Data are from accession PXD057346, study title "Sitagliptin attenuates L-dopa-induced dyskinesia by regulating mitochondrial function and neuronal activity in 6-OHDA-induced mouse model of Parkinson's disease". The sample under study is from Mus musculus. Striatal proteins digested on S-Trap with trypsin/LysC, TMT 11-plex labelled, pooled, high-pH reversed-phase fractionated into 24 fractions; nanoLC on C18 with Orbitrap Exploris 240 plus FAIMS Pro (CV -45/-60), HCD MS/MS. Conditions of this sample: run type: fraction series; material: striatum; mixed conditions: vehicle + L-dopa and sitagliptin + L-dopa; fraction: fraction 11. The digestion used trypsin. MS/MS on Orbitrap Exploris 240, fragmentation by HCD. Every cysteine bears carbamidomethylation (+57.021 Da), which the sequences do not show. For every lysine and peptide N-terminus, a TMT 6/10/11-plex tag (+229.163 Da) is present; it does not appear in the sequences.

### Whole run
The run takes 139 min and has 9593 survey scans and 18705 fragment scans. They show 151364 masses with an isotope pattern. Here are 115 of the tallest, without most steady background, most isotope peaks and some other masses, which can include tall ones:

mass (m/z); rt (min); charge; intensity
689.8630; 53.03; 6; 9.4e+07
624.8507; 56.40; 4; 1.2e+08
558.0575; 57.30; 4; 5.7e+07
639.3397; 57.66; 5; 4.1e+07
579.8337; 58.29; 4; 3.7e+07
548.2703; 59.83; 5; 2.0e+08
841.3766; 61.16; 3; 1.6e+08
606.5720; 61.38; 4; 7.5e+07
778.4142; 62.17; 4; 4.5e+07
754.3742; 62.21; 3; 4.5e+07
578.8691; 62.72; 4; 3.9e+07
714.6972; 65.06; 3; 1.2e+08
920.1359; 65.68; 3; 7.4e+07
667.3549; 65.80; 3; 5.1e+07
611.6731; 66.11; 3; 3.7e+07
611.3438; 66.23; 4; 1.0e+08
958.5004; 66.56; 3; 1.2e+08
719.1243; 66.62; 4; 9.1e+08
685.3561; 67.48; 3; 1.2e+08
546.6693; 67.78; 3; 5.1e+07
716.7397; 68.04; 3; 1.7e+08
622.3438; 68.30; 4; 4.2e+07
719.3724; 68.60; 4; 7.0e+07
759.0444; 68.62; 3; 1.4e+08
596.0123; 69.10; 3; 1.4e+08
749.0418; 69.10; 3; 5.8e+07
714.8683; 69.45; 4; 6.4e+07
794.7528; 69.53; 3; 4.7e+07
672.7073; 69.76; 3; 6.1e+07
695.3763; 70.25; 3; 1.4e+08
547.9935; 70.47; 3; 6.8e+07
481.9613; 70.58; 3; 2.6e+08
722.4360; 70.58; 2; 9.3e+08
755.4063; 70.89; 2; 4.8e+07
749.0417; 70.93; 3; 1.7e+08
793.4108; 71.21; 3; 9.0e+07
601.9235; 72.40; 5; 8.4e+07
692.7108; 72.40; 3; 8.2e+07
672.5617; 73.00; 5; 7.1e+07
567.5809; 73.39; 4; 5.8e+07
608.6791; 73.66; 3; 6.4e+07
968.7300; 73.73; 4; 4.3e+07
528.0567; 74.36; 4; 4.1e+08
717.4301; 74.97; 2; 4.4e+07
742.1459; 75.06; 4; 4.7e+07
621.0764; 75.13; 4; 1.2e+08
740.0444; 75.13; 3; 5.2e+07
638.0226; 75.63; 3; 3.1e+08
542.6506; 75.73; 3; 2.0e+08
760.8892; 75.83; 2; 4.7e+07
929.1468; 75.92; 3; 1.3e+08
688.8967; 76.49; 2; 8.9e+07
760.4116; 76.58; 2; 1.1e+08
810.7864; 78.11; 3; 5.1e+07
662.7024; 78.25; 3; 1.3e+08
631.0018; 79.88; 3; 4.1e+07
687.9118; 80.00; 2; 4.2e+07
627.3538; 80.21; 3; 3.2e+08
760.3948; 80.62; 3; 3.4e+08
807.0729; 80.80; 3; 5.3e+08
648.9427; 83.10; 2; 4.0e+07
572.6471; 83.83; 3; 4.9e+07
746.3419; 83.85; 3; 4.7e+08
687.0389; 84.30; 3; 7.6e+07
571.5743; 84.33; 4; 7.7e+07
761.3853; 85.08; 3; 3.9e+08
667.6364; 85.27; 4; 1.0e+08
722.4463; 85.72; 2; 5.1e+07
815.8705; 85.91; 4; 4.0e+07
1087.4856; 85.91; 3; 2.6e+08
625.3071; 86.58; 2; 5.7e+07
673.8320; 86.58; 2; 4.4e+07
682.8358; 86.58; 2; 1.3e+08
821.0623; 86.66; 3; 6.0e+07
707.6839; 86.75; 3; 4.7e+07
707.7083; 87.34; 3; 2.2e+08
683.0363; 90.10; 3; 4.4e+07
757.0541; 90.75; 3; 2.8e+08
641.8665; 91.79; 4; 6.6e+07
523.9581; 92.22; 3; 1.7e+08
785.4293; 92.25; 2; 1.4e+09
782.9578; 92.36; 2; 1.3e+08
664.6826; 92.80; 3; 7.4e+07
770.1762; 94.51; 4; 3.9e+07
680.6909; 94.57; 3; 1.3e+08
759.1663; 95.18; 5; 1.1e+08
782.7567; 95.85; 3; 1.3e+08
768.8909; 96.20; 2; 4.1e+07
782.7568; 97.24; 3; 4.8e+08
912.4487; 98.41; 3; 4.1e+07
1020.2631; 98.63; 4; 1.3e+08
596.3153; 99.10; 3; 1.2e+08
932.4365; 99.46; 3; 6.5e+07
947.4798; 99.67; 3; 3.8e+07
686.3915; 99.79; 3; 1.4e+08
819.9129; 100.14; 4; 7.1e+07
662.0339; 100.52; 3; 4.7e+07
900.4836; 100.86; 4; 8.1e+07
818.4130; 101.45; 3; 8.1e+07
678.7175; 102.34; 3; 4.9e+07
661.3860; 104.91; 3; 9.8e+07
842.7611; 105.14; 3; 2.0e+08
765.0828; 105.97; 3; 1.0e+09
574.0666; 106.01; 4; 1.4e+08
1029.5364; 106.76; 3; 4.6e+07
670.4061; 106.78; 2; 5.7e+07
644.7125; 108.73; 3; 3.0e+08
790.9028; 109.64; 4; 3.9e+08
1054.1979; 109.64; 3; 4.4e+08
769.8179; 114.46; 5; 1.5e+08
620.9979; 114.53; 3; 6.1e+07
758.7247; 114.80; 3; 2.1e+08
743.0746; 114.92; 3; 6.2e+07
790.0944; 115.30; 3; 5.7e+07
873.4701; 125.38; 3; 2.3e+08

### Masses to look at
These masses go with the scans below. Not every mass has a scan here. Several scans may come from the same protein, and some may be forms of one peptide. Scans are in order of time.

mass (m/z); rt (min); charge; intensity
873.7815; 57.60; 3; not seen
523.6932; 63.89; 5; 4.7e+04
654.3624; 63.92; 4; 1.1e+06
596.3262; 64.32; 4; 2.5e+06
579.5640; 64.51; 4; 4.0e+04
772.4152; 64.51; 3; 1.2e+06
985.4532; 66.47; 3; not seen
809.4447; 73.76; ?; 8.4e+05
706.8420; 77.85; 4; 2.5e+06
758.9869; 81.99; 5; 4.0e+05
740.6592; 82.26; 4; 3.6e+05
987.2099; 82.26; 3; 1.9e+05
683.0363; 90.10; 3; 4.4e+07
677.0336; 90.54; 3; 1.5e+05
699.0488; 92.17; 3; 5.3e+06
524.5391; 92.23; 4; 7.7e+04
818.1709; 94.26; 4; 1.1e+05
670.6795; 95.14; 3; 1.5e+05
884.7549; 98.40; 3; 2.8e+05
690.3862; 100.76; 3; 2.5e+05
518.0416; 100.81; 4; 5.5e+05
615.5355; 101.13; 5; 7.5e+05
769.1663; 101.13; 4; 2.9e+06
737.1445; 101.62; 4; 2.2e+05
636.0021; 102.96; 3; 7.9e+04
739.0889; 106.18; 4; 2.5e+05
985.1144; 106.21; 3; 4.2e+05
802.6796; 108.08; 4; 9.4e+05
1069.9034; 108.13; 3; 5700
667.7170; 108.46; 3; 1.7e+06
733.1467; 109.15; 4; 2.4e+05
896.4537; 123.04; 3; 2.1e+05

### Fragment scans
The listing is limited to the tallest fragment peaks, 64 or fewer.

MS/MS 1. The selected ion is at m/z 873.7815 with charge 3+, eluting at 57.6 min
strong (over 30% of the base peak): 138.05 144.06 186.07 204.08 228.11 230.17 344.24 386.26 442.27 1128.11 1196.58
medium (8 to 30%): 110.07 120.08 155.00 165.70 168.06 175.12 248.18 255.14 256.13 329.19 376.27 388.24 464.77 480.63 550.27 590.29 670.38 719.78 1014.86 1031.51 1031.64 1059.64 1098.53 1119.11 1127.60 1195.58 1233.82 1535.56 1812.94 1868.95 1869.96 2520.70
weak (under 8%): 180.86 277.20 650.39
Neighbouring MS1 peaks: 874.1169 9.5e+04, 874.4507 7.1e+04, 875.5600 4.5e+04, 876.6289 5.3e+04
Candidate peptides: none found

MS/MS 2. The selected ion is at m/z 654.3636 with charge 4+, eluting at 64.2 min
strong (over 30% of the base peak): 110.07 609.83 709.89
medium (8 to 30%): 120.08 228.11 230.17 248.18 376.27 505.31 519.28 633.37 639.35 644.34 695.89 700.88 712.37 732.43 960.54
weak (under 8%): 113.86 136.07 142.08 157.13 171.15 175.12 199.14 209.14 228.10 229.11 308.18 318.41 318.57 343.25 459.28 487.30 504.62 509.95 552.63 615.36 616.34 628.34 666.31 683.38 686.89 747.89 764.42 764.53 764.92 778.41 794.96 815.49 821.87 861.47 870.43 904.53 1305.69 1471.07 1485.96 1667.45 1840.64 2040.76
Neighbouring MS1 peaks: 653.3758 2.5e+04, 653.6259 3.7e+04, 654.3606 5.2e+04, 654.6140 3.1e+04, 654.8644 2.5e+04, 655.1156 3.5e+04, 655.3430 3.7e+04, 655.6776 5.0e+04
Candidate peptides:
1) IKGCWDSIHVVEVQEK (99%)
What each peak is:
* 110.07 = imm. H
* 171.15 = internal VV-CO
* 199.14 = internal VV
* 229.11 = internal VE
* 230.17 = tag ion
* 308.18 = y3-H2O++
* 343.25 = b1
* 376.27 = y1
* 459.28 = b4++
* 487.30 = y2-H2O
* 505.31 = y2
* 519.28 = b9+++
* 609.83 = b6++
* 615.36 = y3-H2O
* 616.34 = y3-NH3
* 628.34 = b12+++
* 633.37 = y3
* 644.34 = b7-H2O++
* 700.88 = b8-H2O++
* 709.89 = b8++
* 732.43 = y4
* 747.89 = y11-NH3++
* 778.41 = b9++
* 861.47 = y5
* 960.54 = y6
* 1305.69 = b7

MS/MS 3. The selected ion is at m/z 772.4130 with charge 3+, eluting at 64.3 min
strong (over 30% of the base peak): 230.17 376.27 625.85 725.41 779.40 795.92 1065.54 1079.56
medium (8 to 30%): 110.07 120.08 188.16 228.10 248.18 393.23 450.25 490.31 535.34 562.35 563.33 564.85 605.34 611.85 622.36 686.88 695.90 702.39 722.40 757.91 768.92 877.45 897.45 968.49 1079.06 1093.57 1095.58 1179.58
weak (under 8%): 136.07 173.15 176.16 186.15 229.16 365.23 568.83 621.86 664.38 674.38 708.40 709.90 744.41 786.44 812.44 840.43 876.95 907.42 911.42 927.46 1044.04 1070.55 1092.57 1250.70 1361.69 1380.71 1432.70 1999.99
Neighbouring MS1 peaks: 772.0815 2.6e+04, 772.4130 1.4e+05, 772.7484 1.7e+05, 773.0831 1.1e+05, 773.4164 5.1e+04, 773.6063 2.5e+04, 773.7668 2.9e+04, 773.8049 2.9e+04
Candidate peptides:
1) YGITDKNPAGDYWK (99%)
What each peak is:
* 136.07 = imm. Y
* 230.17 = tag ion
* 365.23 = a1
* 376.27 = y1
* 393.23 = b1
* 450.25 = b2
* 535.34 = a3
* 562.35 = y2
* 563.33 = b3
* 568.83 = b6++
* 625.85 = b7++
* 664.38 = b4
* 674.38 = b8++
* 709.90 = b9++
* 725.41 = y3
* 768.92 = y9++
* 779.40 = b5
* 795.92 = b11++
* 840.43 = y4
* 876.95 = y11++
* 877.45 = b12++
* 897.45 = y5
* 968.49 = y6
* 1065.54 = y7
* 1179.58 = y8
* 1250.70 = b7

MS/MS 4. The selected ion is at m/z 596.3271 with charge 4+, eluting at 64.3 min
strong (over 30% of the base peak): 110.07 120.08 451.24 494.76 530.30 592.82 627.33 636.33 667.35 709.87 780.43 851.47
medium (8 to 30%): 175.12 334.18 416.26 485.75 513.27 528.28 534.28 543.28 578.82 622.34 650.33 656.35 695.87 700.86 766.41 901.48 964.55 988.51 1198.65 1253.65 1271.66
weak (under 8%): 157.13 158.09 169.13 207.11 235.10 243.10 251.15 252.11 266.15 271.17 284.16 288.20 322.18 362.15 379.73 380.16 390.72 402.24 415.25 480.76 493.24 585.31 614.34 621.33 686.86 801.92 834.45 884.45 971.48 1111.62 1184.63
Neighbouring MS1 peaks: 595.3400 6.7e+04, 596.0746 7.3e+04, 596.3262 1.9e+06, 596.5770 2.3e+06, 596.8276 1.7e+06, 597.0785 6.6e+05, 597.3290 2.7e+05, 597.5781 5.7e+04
Candidate peptides:
1) SREAIDSPVSFLALHNQIR (99%)
What each peak is:
* 110.07 = imm. H
* 120.08 = imm. F
* 158.09 = y1-NH3
* 175.12 = y1
* 207.11 = internal SF-CO
* 235.10 = internal SF
* 243.10 = internal NQ
* 251.15 = internal LH
* 252.11 = internal HN
* 266.15 = internal SPV-H2O
* 271.17 = y2-NH3
* 284.16 = internal SPV
* 288.20 = y2
* 322.18 = internal ALH
* 334.18 = y5++
* 380.16 = internal HNQ
* 390.72 = y6++
* 416.26 = y3
* 451.24 = b6++
* 485.75 = b7-H2O++
* 493.24 = internal LHNQ
* 494.76 = b7++
* 513.27 = y4-NH3
* 530.30 = y4
* 534.28 = b8-H2O++
* 543.28 = b8++
* 585.31 = b3-NH3
* 592.82 = b9++
* 627.33 = b10-H2O++
* 636.33 = b10++
* 650.33 = y5-NH3
* 656.35 = b16+++
* 667.35 = y5
* 700.86 = b11-H2O++
* 709.87 = b11++
* 766.41 = b12++
* 780.43 = y6
* 801.92 = b13++
* 834.45 = y7-NH3
* 851.47 = y7
* 884.45 = b6-NH3
* 901.48 = b6
* 964.55 = y8
* 971.48 = b7-NH3
* 988.51 = b7
* 1111.62 = y9
* 1184.63 = b9
* 1198.65 = y10
* 1253.65 = b10-H2O
* 1271.66 = b10

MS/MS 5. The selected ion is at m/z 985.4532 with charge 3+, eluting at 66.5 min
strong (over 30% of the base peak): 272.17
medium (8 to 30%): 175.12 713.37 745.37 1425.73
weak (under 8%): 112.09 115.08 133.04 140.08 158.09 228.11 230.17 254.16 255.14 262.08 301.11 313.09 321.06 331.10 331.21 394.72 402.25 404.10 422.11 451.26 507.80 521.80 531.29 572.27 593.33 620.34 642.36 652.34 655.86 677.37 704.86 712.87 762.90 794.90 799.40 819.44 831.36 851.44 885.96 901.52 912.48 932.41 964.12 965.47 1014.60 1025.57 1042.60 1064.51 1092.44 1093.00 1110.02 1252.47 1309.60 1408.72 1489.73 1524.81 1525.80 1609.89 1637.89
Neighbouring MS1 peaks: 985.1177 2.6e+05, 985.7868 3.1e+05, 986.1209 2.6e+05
Candidate peptides:
1) TAERELLM(ox)NADVICCTCVGAGDPR at M+1 (99%)
What each peak is:
* 112.09 = imm. R-NH3
* 133.04 = imm. C(cam)
* 158.09 = y1-NH3
* 175.12 = y1
* 230.17 = tag ion
* 254.16 = y2-H2O
* 255.14 = y2-NH3
* 262.08 = internal M(ox)N
* 272.17 = y2
* 301.11 = internal NAD
* 321.06 = internal CC
* 331.21 = b1
* 402.25 = b2
* 404.10 = internal CCT-H2O
* 422.11 = internal CCT
* 521.80 = b7++
* 531.29 = b3
* 572.27 = y6
* 652.34 = b9++
* 745.37 = b11++
* 794.90 = b12++
* 799.40 = b5-NH3
* 831.36 = y8
* 851.44 = b13++
* 912.48 = b6-NH3
* 932.41 = y9
* 1014.60 = a7
* 1025.57 = b7-NH3
* 1042.60 = b7
* 1092.44 = y10
* 1252.47 = y11
* 1425.73 = b11-CH4SO
* 1489.73 = b11
* 1524.81 = b12-CH4SO
* 1525.80 = b12-CH4SO isotope

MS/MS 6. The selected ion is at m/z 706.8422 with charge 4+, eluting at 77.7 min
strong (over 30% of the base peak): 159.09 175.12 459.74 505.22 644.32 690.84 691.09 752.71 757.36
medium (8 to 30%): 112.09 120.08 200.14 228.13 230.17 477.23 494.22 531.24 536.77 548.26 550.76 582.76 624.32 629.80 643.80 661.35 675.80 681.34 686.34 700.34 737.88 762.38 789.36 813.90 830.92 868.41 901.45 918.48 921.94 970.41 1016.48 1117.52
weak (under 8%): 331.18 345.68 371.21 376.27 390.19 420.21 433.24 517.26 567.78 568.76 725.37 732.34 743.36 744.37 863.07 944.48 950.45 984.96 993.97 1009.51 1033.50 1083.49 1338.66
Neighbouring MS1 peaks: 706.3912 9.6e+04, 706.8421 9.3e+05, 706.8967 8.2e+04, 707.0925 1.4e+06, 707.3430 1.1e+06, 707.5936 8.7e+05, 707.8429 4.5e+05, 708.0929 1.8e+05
Candidate peptides:
1) CDM(ox)RENLWLNLTDGSILCGRR (99%)
What each peak is:
* 112.09 = imm. R-NH3
* 159.09 = imm. W
* 175.12 = y1
* 200.14 = internal NL-CO
* 228.13 = internal NL
* 230.17 = tag ion
* 331.18 = y5++
* 371.21 = y3-NH3
* 390.19 = b1
* 459.74 = y8++
* 477.23 = a2
* 505.22 = b2
* 517.26 = y9++
* 531.24 = y4-NH3
* 548.26 = y4
* 567.78 = y10++
* 582.76 = b7++
* 624.32 = y11++
* 644.32 = y5-NH3
* 661.35 = y5
* 675.80 = b8++
* 681.34 = y12++
* 690.84 = p-CH4SO++++
* 691.09 = p-CH4SO++++ isotope
* 732.34 = b9++
* 737.88 = y13++
* 789.36 = b10++
* 830.92 = y14++
* 901.45 = y8-NH3
* 918.48 = y8
* 944.48 = y16++
* 1016.48 = y9-NH3
* 1033.50 = y9
* 1117.52 = y10-NH3

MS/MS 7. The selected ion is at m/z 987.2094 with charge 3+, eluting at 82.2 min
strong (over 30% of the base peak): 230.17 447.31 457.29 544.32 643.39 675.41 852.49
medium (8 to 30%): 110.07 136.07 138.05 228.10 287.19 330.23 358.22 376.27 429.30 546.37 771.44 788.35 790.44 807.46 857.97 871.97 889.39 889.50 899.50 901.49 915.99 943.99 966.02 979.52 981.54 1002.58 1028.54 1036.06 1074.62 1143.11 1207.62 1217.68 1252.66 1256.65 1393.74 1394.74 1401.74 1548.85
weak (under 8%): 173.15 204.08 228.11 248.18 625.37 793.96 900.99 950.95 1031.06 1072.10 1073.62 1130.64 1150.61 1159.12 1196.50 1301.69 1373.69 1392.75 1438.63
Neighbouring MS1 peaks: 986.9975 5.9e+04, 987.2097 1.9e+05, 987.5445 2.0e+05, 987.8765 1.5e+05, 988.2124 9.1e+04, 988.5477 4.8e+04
Candidate peptides:
1) GAVSVQQELDKESGALVDEVAK (99%)
What each peak is:
* 230.17 = tag ion
* 287.19 = b1
* 330.23 = a2
* 358.22 = b2
* 376.27 = y1
* 429.30 = a3
* 447.31 = y2
* 457.29 = b3
* 544.32 = b4
* 546.37 = y3
* 625.37 = b5-H2O
* 643.39 = b5
* 675.41 = y4
* 771.44 = b6
* 790.44 = y5
* 807.46 = b11++
* 852.49 = y12++
* 871.97 = b12++
* 889.50 = y6
* 899.50 = b7
* 900.99 = y13-H2O++
* 901.49 = y13-NH3++
* 943.99 = b14++
* 979.52 = b15++
* 981.54 = p-NH3+++
* 1002.58 = y7
* 1028.54 = b8
* 1031.06 = y15++
* 1036.06 = b16++
* 1073.62 = y8
* 1130.64 = y9
* 1143.11 = b18++
* 1150.61 = y17-NH3++
* 1159.12 = y17++
* 1207.62 = b19++
* 1217.68 = y10
* 1256.65 = b10
* 1301.69 = y20++

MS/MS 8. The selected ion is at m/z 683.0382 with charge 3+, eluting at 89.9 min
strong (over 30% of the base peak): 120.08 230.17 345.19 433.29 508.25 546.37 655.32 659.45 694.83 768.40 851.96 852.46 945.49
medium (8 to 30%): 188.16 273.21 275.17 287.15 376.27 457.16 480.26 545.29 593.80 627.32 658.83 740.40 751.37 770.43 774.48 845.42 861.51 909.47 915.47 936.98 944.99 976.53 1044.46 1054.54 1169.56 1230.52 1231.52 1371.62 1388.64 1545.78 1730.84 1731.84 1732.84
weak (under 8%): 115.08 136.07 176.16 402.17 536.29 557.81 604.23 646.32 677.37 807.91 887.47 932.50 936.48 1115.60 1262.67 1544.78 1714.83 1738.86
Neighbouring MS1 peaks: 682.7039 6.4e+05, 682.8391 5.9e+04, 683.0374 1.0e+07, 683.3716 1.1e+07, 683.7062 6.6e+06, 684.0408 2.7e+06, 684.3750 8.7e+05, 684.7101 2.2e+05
Candidate peptides:
1) DYFLFRDSDILGK (99%)
What each peak is:
* 120.08 = imm. F
* 136.07 = imm. Y
* 230.17 = tag ion
* 345.19 = b1
* 376.27 = y1
* 433.29 = y2
* 480.26 = a2
* 508.25 = b2
* 536.29 = b6++
* 546.37 = y3
* 593.80 = b7++
* 627.32 = a3
* 655.32 = b3
* 659.45 = y4
* 677.37 = p-NH3+++
* 694.83 = b9++
* 740.40 = a4
* 751.37 = b10++
* 768.40 = b4
* 770.43 = y11++
* 774.48 = y5
* 807.91 = b11++
* 851.96 = y12++
* 852.46 = y12++ isotope
* 861.51 = y6
* 887.47 = a5
* 915.47 = b5
* 976.53 = y7
* 1054.54 = b6-NH3
* 1115.60 = y8-NH3
* 1169.56 = b7-NH3
* 1262.67 = y9-NH3
* 1371.62 = b9-NH3
* 1388.64 = b9

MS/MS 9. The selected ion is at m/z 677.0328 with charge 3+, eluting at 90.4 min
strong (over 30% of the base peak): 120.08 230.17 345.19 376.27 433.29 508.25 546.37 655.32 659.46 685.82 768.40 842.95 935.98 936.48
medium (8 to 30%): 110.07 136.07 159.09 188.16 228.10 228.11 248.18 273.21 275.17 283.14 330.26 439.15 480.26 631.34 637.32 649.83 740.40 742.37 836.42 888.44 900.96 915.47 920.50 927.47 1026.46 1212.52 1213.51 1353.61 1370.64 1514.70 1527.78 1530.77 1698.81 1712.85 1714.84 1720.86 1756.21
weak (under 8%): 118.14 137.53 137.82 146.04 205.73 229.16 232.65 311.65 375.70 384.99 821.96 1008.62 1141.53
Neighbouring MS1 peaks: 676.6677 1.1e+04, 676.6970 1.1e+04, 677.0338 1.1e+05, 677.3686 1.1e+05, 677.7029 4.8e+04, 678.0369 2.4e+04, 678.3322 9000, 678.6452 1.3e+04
Compared with scan 8, this peptide measures about 18.02 Da lighter. The peaks in common include scan 8's b2, b3, b4, b5, y1, y2, y3 and y4. Shifted by that mass, divided by the ion's charge: that scan's b9 to 1370.64, b9++ to 685.82, b10++ to 742.37, y12++ to 842.95.
Candidate peptides:
1) DYFLFRDSD(-h2o)ILGK (50%)
2) DYFLFRDS(-h2o)DILGK (25%)
3) DYFLFRD(-h2o)SDILGK (15%)
What each peak is for the leading candidate:
* 120.08 = imm. F
* 136.07 = imm. Y
* 230.17 = tag ion
* 345.19 = b1
* 376.27 = y1
* 433.29 = y2
* 480.26 = a2
* 508.25 = b2
* 546.37 = y3
* 637.32 = b8++
* 655.32 = b3
* 659.46 = y4
* 685.82 = b9++
* 740.40 = a4
* 742.37 = b10++
* 768.40 = b4
* 842.95 = y12++
* 915.47 = b5
* 1353.61 = b9-NH3
* 1370.64 = b9

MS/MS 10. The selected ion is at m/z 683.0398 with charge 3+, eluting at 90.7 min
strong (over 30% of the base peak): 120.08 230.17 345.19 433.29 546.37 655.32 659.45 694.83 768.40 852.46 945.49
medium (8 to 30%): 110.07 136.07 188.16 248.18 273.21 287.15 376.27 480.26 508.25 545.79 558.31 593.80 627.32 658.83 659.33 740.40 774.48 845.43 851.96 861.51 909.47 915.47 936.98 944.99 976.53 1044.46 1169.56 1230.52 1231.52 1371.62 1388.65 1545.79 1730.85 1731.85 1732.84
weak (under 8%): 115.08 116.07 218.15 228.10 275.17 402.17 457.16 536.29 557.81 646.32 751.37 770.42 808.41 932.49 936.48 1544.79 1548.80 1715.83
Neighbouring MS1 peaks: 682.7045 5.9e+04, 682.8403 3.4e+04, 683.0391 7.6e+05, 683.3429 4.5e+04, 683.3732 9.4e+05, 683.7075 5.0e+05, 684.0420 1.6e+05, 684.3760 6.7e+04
Same precursor as scan 8. Recurring here: scan 8's y2, y3, y4, y5, y6, y7, y11++ and y12++.
Candidate peptides:
1) DYFLFRDSDILGK (99%)
What each peak is:
* 120.08 = imm. F
* 136.07 = imm. Y
* 230.17 = tag ion
* 345.19 = b1
* 376.27 = y1
* 433.29 = y2
* 480.26 = a2
* 508.25 = b2
* 536.29 = b6++
* 546.37 = y3
* 558.31 = y8-NH3++
* 593.80 = b7++
* 627.32 = a3
* 655.32 = b3
* 659.45 = y4
* 694.83 = b9++
* 740.40 = a4
* 751.37 = b10++
* 768.40 = b4
* 770.42 = y11++
* 774.48 = y5
* 851.96 = y12++
* 852.46 = y12++ isotope
* 861.51 = y6
* 915.47 = b5
* 976.53 = y7
* 1169.56 = b7-NH3
* 1371.62 = b9-NH3
* 1388.65 = b9

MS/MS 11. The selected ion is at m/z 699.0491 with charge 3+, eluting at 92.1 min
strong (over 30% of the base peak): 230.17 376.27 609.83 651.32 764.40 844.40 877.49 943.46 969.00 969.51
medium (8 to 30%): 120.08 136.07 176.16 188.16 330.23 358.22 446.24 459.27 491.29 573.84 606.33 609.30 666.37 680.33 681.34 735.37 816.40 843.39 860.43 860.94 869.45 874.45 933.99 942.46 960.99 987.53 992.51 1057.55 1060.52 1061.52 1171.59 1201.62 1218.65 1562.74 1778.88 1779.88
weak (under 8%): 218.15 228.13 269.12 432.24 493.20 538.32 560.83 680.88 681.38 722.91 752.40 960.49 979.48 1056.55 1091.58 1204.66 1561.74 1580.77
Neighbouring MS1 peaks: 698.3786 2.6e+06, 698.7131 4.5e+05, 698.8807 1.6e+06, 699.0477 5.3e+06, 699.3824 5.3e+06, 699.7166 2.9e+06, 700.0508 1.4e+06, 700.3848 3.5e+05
Candidate peptides:
1) QTFERLVDIICDK (99%)
What each peak is:
* 120.08 = imm. F
* 230.17 = tag ion
* 330.23 = a1
* 358.22 = b1
* 376.27 = y1
* 446.24 = b5++
* 459.27 = b2
* 491.29 = y2
* 606.33 = b3
* 609.83 = b8++
* 651.32 = y3
* 666.37 = b9++
* 680.88 = y9++
* 681.38 = y9++ isotope
* 722.91 = b10++
* 735.37 = b4
* 764.40 = y4
* 860.43 = b12++
* 860.94 = b12++ isotope
* 874.45 = b5-NH3
* 877.49 = y5
* 987.53 = b6-NH3
* 992.51 = y6
* 1091.58 = y7
* 1201.62 = b8-NH3
* 1204.66 = y8
* 1218.65 = b8

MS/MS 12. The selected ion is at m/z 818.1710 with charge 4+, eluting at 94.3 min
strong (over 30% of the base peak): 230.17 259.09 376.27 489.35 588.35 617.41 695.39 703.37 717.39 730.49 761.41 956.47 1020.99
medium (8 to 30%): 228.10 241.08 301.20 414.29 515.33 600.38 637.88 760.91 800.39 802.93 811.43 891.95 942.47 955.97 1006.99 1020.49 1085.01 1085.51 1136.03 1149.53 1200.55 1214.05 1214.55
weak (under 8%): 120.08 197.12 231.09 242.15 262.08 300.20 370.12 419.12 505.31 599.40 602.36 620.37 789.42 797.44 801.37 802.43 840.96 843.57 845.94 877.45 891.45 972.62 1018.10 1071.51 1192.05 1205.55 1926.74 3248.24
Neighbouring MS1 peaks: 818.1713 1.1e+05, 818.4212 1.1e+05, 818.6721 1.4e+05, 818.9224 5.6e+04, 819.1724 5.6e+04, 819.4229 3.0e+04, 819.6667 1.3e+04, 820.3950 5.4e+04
Candidate peptides:
1) AITSN(deam)TKVDMTCEEEEELLQLK (99%)
What each peak is:
* 230.17 = tag ion
* 231.09 = internal EE-CO
* 241.08 = internal EE-H2O
* 242.15 = internal LQ
* 259.09 = internal EE
* 262.08 = internal TC
* 301.20 = b1
* 376.27 = y1
* 414.29 = b2
* 419.12 = internal CEE
* 489.35 = y2
* 515.33 = b3
* 588.35 = b7++
* 599.40 = y3-H2O
* 600.38 = y3-NH3
* 602.36 = b4
* 617.41 = y3
* 637.88 = b8++
* 695.39 = b9++
* 717.39 = b5
* 730.49 = y4
* 760.91 = b10++
* 761.41 = b10++ isotope
* 802.43 = b11-H2O++
* 802.93 = b11-NH3++
* 811.43 = b11++
* 843.57 = y5
* 891.45 = b12++
* 955.97 = b13++
* 956.47 = b13++ isotope
* 972.62 = y6
* 1020.49 = b14++
* 1020.99 = b14++ isotope
* 1085.01 = b15++
* 1149.53 = b16++
* 1214.05 = b17++
* 1214.55 = b17++ isotope

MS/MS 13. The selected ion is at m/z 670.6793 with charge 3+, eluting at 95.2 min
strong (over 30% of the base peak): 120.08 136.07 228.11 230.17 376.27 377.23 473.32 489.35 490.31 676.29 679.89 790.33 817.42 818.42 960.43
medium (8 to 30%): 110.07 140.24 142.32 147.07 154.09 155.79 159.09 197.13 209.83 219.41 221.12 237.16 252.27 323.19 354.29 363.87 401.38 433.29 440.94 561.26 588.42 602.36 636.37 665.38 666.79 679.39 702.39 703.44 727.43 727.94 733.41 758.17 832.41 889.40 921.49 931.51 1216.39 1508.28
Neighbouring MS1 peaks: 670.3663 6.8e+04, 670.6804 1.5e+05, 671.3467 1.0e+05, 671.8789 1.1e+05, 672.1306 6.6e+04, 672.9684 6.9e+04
Candidate peptides:
1) FIPDDITFDDEPK (99%)
What each peak is:
* 120.08 = imm. F
* 230.17 = tag ion
* 237.16 = y2++
* 376.27 = y1
* 377.23 = b1
* 473.32 = y2
* 490.31 = b2
* 602.36 = y3
* 702.39 = b4
* 817.42 = b5
* 832.41 = y5

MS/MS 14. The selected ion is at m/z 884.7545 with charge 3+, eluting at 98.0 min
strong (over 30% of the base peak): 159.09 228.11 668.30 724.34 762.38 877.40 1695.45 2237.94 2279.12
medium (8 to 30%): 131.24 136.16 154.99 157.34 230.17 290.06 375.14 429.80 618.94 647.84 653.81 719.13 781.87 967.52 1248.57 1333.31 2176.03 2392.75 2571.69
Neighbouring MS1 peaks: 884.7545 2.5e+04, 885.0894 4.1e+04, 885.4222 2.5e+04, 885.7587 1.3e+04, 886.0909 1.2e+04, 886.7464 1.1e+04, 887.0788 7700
Candidate peptides:
1) CDMRENLWLNLTDGSILCGR (60%)
What each peak is:
* 159.09 = imm. W
* 375.14 = y3-NH3
* 724.34 = b9++
* 762.38 = y7
* 877.40 = y8

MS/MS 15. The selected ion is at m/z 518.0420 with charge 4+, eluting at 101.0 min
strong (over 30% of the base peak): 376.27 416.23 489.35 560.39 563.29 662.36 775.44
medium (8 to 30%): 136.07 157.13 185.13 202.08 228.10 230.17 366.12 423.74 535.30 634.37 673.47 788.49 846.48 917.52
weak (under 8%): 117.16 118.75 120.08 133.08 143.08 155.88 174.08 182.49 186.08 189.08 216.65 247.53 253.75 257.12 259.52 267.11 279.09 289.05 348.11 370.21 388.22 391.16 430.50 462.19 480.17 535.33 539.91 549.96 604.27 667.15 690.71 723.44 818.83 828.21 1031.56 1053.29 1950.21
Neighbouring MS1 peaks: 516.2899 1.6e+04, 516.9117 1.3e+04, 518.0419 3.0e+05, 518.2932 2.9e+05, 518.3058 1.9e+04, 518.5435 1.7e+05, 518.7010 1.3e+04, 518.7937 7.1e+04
Candidate peptides:
1) ADFVLAANSYDLAIK (99%)
What each peak is:
* 120.08 = imm. F
* 136.07 = imm. Y
* 143.08 = internal AA
* 157.13 = internal LA-CO
* 174.08 = internal NS-CO
* 185.13 = internal LA
* 186.08 = internal AN
* 202.08 = internal NS
* 230.17 = tag ion
* 257.12 = internal AAN
* 279.09 = internal YD
* 348.11 = internal SYD-H2O
* 366.12 = internal SYD
* 376.27 = y1
* 416.23 = b2
* 480.17 = internal NSYD
* 489.35 = y2
* 535.30 = a3
* 560.39 = y3
* 563.29 = b3
* 634.37 = a4
* 662.36 = b4
* 673.47 = y4
* 775.44 = b5
* 788.49 = y5
* 846.48 = b6
* 917.52 = b7
* 1031.56 = b8

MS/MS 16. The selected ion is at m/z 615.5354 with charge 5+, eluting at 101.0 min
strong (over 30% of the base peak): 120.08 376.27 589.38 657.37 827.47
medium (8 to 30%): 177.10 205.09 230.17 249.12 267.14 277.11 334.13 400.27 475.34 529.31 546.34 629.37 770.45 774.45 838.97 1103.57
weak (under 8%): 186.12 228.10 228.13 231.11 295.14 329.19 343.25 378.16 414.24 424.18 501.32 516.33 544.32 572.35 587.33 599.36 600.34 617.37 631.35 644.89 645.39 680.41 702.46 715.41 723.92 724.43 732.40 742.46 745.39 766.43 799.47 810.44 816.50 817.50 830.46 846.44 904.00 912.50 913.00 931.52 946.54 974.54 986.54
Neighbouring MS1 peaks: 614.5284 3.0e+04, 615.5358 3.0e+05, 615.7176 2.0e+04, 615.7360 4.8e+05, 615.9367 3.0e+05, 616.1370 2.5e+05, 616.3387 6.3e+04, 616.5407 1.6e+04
Candidate peptides:
1) LGEQLGFEFFETSAKDNINVK (99%)
What each peak is:
* 120.08 = imm. F
* 177.10 = internal GF-CO
* 205.09 = internal GF
* 228.13 = internal NI
* 230.17 = tag ion
* 249.12 = internal FE-CO
* 267.14 = internal FF-CO
* 277.11 = internal FE
* 295.14 = internal FF
* 334.13 = internal GFE
* 343.25 = b1
* 376.27 = y1
* 378.16 = internal FET
* 400.27 = b2
* 424.18 = internal FEF
* 475.34 = y2
* 501.32 = a3
* 516.33 = internal SAK
* 529.31 = b3
* 544.32 = internal AKD
* 572.35 = y3-NH3
* 587.33 = internal KDN
* 589.38 = y3
* 617.37 = internal TSAK
* 629.37 = a4
* 631.35 = internal SAKD
* 644.89 = y7++
* 645.39 = y7++ isotope
* 657.37 = b4
* 680.41 = y8++
* 702.46 = y4
* 715.41 = y9-NH3++
* 723.92 = y9++
* 724.43 = y9++ isotope
* 742.46 = a5
* 770.45 = b5
* 774.45 = y10++
* 799.47 = y5-NH3
* 810.44 = b6-NH3
* 816.50 = y5
* 817.50 = y5 isotope
* 827.47 = b6
* 830.46 = y11-NH3++
* 838.97 = y11++
* 912.50 = y12++
* 913.00 = y12++ isotope
* 931.52 = y6
* 946.54 = a7
* 974.54 = b7
* 1103.57 = b8

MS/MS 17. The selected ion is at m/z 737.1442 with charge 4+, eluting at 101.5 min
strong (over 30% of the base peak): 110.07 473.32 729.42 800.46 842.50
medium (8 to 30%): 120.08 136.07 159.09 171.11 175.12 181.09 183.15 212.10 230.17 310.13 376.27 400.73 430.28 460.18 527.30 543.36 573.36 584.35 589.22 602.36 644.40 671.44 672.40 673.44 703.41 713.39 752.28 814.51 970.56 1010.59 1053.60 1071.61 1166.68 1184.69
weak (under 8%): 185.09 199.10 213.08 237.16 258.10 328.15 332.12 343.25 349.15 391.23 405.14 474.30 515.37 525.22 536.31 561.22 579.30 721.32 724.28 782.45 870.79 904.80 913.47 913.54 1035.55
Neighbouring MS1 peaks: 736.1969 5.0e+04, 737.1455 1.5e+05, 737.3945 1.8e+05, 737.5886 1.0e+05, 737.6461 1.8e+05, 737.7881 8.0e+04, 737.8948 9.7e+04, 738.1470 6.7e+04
Candidate peptides:
1) LSLEGLQTLPSM(ox)QEYPLPTEPK (99%)
What each peak is:
* 136.07 = imm. Y
* 171.11 = internal GL
* 181.09 = internal PT-H2O
* 185.09 = internal PS
* 199.10 = internal PT
* 230.17 = tag ion
* 237.16 = y2++
* 258.10 = internal QE
* 310.13 = internal PTE-H2O
* 328.15 = internal PTE
* 332.12 = internal PSM(ox)
* 343.25 = b1
* 376.27 = y1
* 400.73 = y5++
* 405.14 = internal M(ox)QE
* 430.28 = b2
* 460.18 = internal PSM(ox)Q
* 473.32 = y2
* 515.37 = a3
* 543.36 = b3
* 584.35 = y3-H2O
* 589.22 = internal PSM(ox)QE
* 602.36 = y3
* 672.40 = b4
* 703.41 = y4
* 729.42 = b5
* 752.28 = internal PSM(ox)QEY
* 782.45 = y5-H2O
* 800.46 = y5
* 814.51 = a6
* 842.50 = b6
* 913.54 = y6
* 970.56 = b7
* 1010.59 = y7
* 1053.60 = b8-H2O
* 1071.61 = b8
* 1166.68 = b9-H2O
* 1184.69 = b9

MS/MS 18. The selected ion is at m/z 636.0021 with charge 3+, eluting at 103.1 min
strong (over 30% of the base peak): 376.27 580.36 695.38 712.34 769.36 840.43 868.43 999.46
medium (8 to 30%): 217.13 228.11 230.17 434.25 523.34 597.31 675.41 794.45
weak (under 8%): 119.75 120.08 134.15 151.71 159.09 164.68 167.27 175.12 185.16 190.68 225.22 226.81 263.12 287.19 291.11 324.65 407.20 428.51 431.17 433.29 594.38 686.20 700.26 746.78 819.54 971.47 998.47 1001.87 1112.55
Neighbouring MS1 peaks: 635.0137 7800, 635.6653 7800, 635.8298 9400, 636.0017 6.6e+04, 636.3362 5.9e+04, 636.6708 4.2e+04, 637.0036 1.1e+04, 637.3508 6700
Candidate peptides:
1) GFYDGVMLVDGFK (99%)
What each peak is:
* 120.08 = imm. F
* 230.17 = tag ion
* 287.19 = b1
* 376.27 = y1
* 434.25 = b2
* 523.34 = y2
* 580.36 = y3
* 597.31 = b3
* 695.38 = y4
* 712.34 = b4
* 769.36 = b5
* 794.45 = y5
* 840.43 = a6
* 868.43 = b6
* 971.47 = a7
* 999.46 = b7
* 1112.55 = b8

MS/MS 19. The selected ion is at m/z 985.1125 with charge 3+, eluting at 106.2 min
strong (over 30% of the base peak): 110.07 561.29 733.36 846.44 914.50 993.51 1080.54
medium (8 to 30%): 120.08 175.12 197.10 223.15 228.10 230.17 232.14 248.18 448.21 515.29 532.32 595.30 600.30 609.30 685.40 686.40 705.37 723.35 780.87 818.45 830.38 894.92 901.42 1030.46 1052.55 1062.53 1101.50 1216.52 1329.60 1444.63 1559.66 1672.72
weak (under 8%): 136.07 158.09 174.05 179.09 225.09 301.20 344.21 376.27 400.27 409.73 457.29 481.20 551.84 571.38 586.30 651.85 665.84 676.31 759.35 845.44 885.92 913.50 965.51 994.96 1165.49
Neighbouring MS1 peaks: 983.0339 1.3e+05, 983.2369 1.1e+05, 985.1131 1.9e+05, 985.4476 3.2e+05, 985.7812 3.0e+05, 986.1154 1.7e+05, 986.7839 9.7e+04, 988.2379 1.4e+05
Candidate peptides:
1) AVDW(diox)IFSHIDDLDAEAAM(ox)DISEGR (90%)
What each peak is:
* 110.07 = imm. H
* 120.08 = imm. F
* 158.09 = y1-NH3
* 175.12 = y1
* 197.10 = internal SH-CO
* 225.09 = internal SH
* 230.17 = tag ion
* 232.14 = y2
* 301.20 = b1
* 400.27 = b2
* 448.21 = y4
* 481.20 = internal HIDD
* 515.29 = b3
* 561.29 = y5
* 600.30 = b8-H2O++
* 609.30 = b8++
* 665.84 = b9++
* 676.31 = y6
* 705.37 = a4
* 723.35 = b10++
* 733.36 = b4
* 759.35 = y7-CH4SO
* 780.87 = b11++
* 818.45 = a5
* 830.38 = y8-CH4SO
* 846.44 = b5
* 885.92 = b13-H2O++
* 894.92 = b13++
* 901.42 = y9-CH4SO
* 965.51 = a6
* 993.51 = b6
* 994.96 = b15++
* 1030.46 = y10-CH4SO
* 1052.55 = a7
* 1062.53 = b7-H2O
* 1080.54 = b7
* 1101.50 = y11-CH4SO
* 1165.49 = y11
* 1216.52 = y12-CH4SO
* 1329.60 = y13-CH4SO
* 1444.63 = y14-CH4SO
* 1559.66 = y15-CH4SO

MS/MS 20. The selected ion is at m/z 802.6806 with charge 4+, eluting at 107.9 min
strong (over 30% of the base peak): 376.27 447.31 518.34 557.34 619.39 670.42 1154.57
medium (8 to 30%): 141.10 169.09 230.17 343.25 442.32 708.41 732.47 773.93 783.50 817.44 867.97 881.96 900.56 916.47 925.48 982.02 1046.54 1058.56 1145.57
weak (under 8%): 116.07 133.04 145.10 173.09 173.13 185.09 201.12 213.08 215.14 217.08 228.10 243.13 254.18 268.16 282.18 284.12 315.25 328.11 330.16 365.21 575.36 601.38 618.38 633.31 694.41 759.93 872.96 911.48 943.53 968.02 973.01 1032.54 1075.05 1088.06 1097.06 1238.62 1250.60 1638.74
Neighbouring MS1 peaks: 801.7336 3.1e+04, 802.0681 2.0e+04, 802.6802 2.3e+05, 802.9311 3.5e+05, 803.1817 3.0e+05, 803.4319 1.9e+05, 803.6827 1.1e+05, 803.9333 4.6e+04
Candidate peptides:
1) LVDIICDKMSESLETDPAITAAK (99%)
What each peak is:
* 133.04 = imm. C(cam)
* 141.10 = internal PA-CO
* 145.10 = internal TA-CO
* 169.09 = internal PA
* 173.09 = internal TA
* 173.13 = internal SL-CO
* 185.09 = internal DP-CO
* 201.12 = internal SL
* 213.08 = internal DP
* 215.14 = internal IT
* 217.08 = internal SE
* 230.17 = tag ion
* 243.13 = internal LE
* 282.18 = internal PAI
* 284.12 = internal DPA
* 315.25 = a1
* 330.16 = internal ESL
* 343.25 = b1
* 376.27 = y1
* 442.32 = b2
* 447.31 = y2
* 518.34 = y3
* 557.34 = b3
* 601.38 = y4-H2O
* 619.39 = y4
* 633.31 = internal CDK
* 670.42 = b4
* 708.41 = b8++
* 732.47 = y5
* 773.93 = b9++
* 783.50 = b5
* 817.44 = b10++
* 872.96 = b11-H2O++
* 881.96 = b11++
* 900.56 = y7
* 916.47 = b12-H2O++
* 925.48 = b12++
* 943.53 = b6
* 973.01 = b13-H2O++
* 982.02 = b13++
* 1046.54 = b14++
* 1058.56 = b7
* 1088.06 = b15-H2O++
* 1097.06 = b15++
* 1145.57 = b16-H2O++
* 1154.57 = b16++
* 1238.62 = b18++

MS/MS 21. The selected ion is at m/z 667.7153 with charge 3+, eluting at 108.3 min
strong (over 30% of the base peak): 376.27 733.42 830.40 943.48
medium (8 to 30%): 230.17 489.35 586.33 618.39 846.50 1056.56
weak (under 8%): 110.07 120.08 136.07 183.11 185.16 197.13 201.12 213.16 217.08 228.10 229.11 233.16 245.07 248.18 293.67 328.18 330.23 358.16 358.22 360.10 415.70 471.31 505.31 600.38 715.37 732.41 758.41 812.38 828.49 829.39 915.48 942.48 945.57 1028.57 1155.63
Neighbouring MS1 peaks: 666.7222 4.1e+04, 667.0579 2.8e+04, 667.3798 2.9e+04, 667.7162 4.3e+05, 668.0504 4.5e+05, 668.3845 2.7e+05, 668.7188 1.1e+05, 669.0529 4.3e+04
Candidate peptides:
1) QLDEDLLVLDELK (99%)
What each peak is:
* 185.16 = internal LV-CO
* 201.12 = internal LD-CO
* 213.16 = internal LV
* 217.08 = internal DE-CO
* 229.11 = internal LD
* 230.17 = tag ion
* 245.07 = internal DE
* 328.18 = internal VLD
* 330.23 = a1
* 358.16 = internal LDE
* 358.22 = b1
* 360.10 = internal DED
* 376.27 = y1
* 471.31 = b2
* 489.35 = y2
* 586.33 = b3
* 600.38 = y3-H2O
* 618.39 = y3
* 715.37 = b4
* 733.42 = y4
* 812.38 = b5-H2O
* 828.49 = y5-H2O
* 830.40 = b5
* 846.50 = y5
* 915.48 = a6
* 943.48 = b6
* 945.57 = y6
* 1028.57 = a7
* 1056.56 = b7
* 1155.63 = b8

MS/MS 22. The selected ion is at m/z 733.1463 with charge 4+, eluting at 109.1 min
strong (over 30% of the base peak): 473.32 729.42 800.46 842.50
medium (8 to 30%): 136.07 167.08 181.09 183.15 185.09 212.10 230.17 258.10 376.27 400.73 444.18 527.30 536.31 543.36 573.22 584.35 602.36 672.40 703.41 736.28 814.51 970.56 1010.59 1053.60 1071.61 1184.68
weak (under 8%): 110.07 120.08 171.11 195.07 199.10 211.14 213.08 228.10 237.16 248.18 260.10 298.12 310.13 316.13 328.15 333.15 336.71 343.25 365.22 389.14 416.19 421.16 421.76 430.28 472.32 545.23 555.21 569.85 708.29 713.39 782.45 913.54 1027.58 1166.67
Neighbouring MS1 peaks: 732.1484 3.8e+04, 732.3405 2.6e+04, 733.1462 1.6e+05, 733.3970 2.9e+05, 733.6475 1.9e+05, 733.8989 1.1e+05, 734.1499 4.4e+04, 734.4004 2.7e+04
Against scan 17, this peptide measures about 15.99 Da lighter. Shared peaks include that scan's y2, y2++, y3, y4, y5, y5++, y6 and y7.
Candidate peptides:
1) LSLEGLQTLPSMQEYPLPTEPK (99%)
What each peak is:
* 136.07 = imm. Y
* 167.08 = internal PS-H2O
* 171.11 = internal GL
* 181.09 = internal PT-H2O
* 183.15 = internal LP-CO
* 185.09 = internal PS
* 199.10 = internal PT
* 211.14 = internal LP
* 230.17 = tag ion
* 237.16 = y2++
* 258.10 = internal QE
* 260.10 = internal MQ
* 298.12 = internal PSM-H2O
* 310.13 = internal PTE-H2O
* 316.13 = internal PSM
* 328.15 = internal PTE
* 343.25 = b1
* 376.27 = y1
* 389.14 = internal MQE
* 400.73 = y5++
* 421.16 = internal QEY
* 430.28 = b2
* 444.18 = internal PSMQ
* 473.32 = y2
* 543.36 = b3
* 573.22 = internal PSMQE
* 584.35 = y3-H2O
* 602.36 = y3
* 672.40 = b4
* 703.41 = y4
* 729.42 = b5
* 736.28 = internal PSMQEY
* 782.45 = y5-H2O
* 800.46 = y5
* 814.51 = a6
* 842.50 = b6
* 913.54 = y6
* 970.56 = b7
* 1010.59 = y7
* 1053.60 = b8-H2O
* 1071.61 = b8
* 1166.67 = b9-H2O
* 1184.68 = b9

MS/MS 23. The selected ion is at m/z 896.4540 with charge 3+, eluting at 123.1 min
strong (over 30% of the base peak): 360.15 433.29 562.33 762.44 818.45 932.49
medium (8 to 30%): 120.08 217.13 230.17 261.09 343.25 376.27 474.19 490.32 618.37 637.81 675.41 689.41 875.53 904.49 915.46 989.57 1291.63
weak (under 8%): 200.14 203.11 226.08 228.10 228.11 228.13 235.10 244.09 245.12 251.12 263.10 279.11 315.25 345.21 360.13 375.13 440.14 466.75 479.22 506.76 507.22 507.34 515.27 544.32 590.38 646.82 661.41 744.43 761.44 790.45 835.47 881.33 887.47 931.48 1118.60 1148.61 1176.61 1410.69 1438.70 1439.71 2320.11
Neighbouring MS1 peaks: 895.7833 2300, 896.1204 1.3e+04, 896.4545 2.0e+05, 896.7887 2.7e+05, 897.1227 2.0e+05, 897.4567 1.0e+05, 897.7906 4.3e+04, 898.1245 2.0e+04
Candidate peptides:
1) IFQAENPFDFMENISLEGK (99%)
What each peak is:
* 120.08 = imm. F
* 200.14 = internal NI-CO
* 217.13 = internal PF-CO
* 226.08 = internal EN-H2O
* 228.13 = internal NI
* 230.17 = tag ion
* 235.10 = internal FD-CO
* 244.09 = internal EN
* 245.12 = internal PF
* 251.12 = internal FM-CO
* 261.09 = internal ME
* 263.10 = internal FD
* 279.11 = internal FM
* 315.25 = a1
* 343.25 = b1
* 360.15 = internal PFD
* 375.13 = internal MEN
* 376.27 = y1
* 433.29 = y2
* 474.19 = internal NPFD
* 490.32 = b2
* 507.22 = internal PFDF
* 544.32 = y3-H2O
* 562.33 = y3
* 590.38 = a3
* 618.37 = b3
* 661.41 = a4
* 675.41 = y4
* 689.41 = b4
* 744.43 = y5-H2O
* 762.44 = y5
* 790.45 = a5
* 818.45 = b5
* 875.53 = y6
* 904.49 = a6
* 915.46 = b6-NH3
* 932.49 = b6
* 989.57 = y7
* 1118.60 = y8
* 1148.61 = a8
* 1176.61 = b8
* 1291.63 = b9
* 1438.70 = b10
* 1439.71 = b10 isotope

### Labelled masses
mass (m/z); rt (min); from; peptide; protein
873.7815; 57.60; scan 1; unassigned; -
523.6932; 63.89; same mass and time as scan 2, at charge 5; IKGCWDSIHVVEVQEK; Capzb
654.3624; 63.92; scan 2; IKGCWDSIHVVEVQEK; Capzb
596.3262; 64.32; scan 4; SREAIDSPVSFLALHNQIR; Upf1
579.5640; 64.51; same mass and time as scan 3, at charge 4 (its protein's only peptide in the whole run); YGITDKNPAGDYWK; Tecpr2 (rests on one peptide)
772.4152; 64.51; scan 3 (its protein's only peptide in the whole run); YGITDKNPAGDYWK; Tecpr2 (rests on one peptide)
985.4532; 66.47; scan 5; TAERELLM(ox)NADVICCTCVGAGDPR at M+1; Upf1
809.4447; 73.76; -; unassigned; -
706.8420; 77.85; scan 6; CDM(ox)RENLWLNLTDGSILCGRR; Usp5
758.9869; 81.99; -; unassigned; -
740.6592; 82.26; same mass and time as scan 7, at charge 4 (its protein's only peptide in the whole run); GAVSVQQELDKESGALVDEVAK; Metap2 (rests on one peptide)
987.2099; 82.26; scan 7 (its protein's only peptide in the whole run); GAVSVQQELDKESGALVDEVAK; Metap2 (rests on one peptide)
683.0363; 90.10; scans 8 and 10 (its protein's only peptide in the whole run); DYFLFRDSDILGK; Hspe1 (rests on one peptide)
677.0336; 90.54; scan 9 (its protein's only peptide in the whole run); DYFLFRDSD(-h2o)ILGK (site uncertain); Hspe1 (rests on one peptide)
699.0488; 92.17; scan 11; QTFERLVDIICDK; Rab3c
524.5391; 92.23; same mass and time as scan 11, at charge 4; QTFERLVDIICDK; Rab3c
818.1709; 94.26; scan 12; AITSN(deam)TKVDMTCEEEEELLQLK; Fkbp8
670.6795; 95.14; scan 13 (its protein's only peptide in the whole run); FIPDDITFDDEPK; Esf1 (rests on one peptide)
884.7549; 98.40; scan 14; CDMRENLWLNLTDGSILCGR (uncertain); Usp5, if the peptide is right
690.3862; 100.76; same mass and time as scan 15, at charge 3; ADFVLAANSYDLAIK; Fkbp8
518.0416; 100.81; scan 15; ADFVLAANSYDLAIK; Fkbp8
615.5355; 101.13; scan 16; LGEQLGFEFFETSAKDNINVK; Rab3c
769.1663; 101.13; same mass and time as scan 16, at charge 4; LGEQLGFEFFETSAKDNINVK; Rab3c
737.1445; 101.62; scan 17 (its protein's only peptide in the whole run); LSLEGLQTLPSM(ox)QEYPLPTEPK; Irs2 (rests on one peptide)
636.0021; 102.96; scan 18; GFYDGVMLVDGFK; Lars1
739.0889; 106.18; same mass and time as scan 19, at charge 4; AVDW(diox)IFSHIDDLDAEAAM(ox)DISEGR; Usp5
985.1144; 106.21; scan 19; AVDW(diox)IFSHIDDLDAEAAM(ox)DISEGR; Usp5
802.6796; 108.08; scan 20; LVDIICDKMSESLETDPAITAAK; Rab3c
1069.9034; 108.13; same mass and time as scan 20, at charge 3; LVDIICDKMSESLETDPAITAAK; Rab3c
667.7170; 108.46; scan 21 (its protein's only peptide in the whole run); QLDEDLLVLDELK; Zmym2 (rests on one peptide)
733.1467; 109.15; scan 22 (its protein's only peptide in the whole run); LSLEGLQTLPSMQEYPLPTEPK; Irs2 (rests on one peptide)
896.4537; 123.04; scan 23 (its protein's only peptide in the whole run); IFQAENPFDFMENISLEGK; Rrm2b (rests on one peptide)

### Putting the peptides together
- Scans 4 and 5: 2 peptides of Regulator of nonsense transcripts 1 (Upf1, Q9EPU0). These scans cover residues 554-572 and 607-630 of its 1124 residues.
- Scans 6 and 19: 2 peptides of Ubiquitin carboxyl-terminal hydrolase 5 (Usp5, P56399). These scans cover residues 202-222 and 755-778 of its 858 residues. Scan 14 may belong here too.
- Scans 11, 16 and 20: 3 peptides of Ras-related protein Rab-3C (Rab3c, P62823). These scans cover residues 161-209 of its 227 residues.
- Scans 12 and 15: 2 peptides of Peptidyl-prolyl cis-trans isomerase FKBP8 (Fkbp8, O35465). These scans cover residues 225-261 of its 402 residues.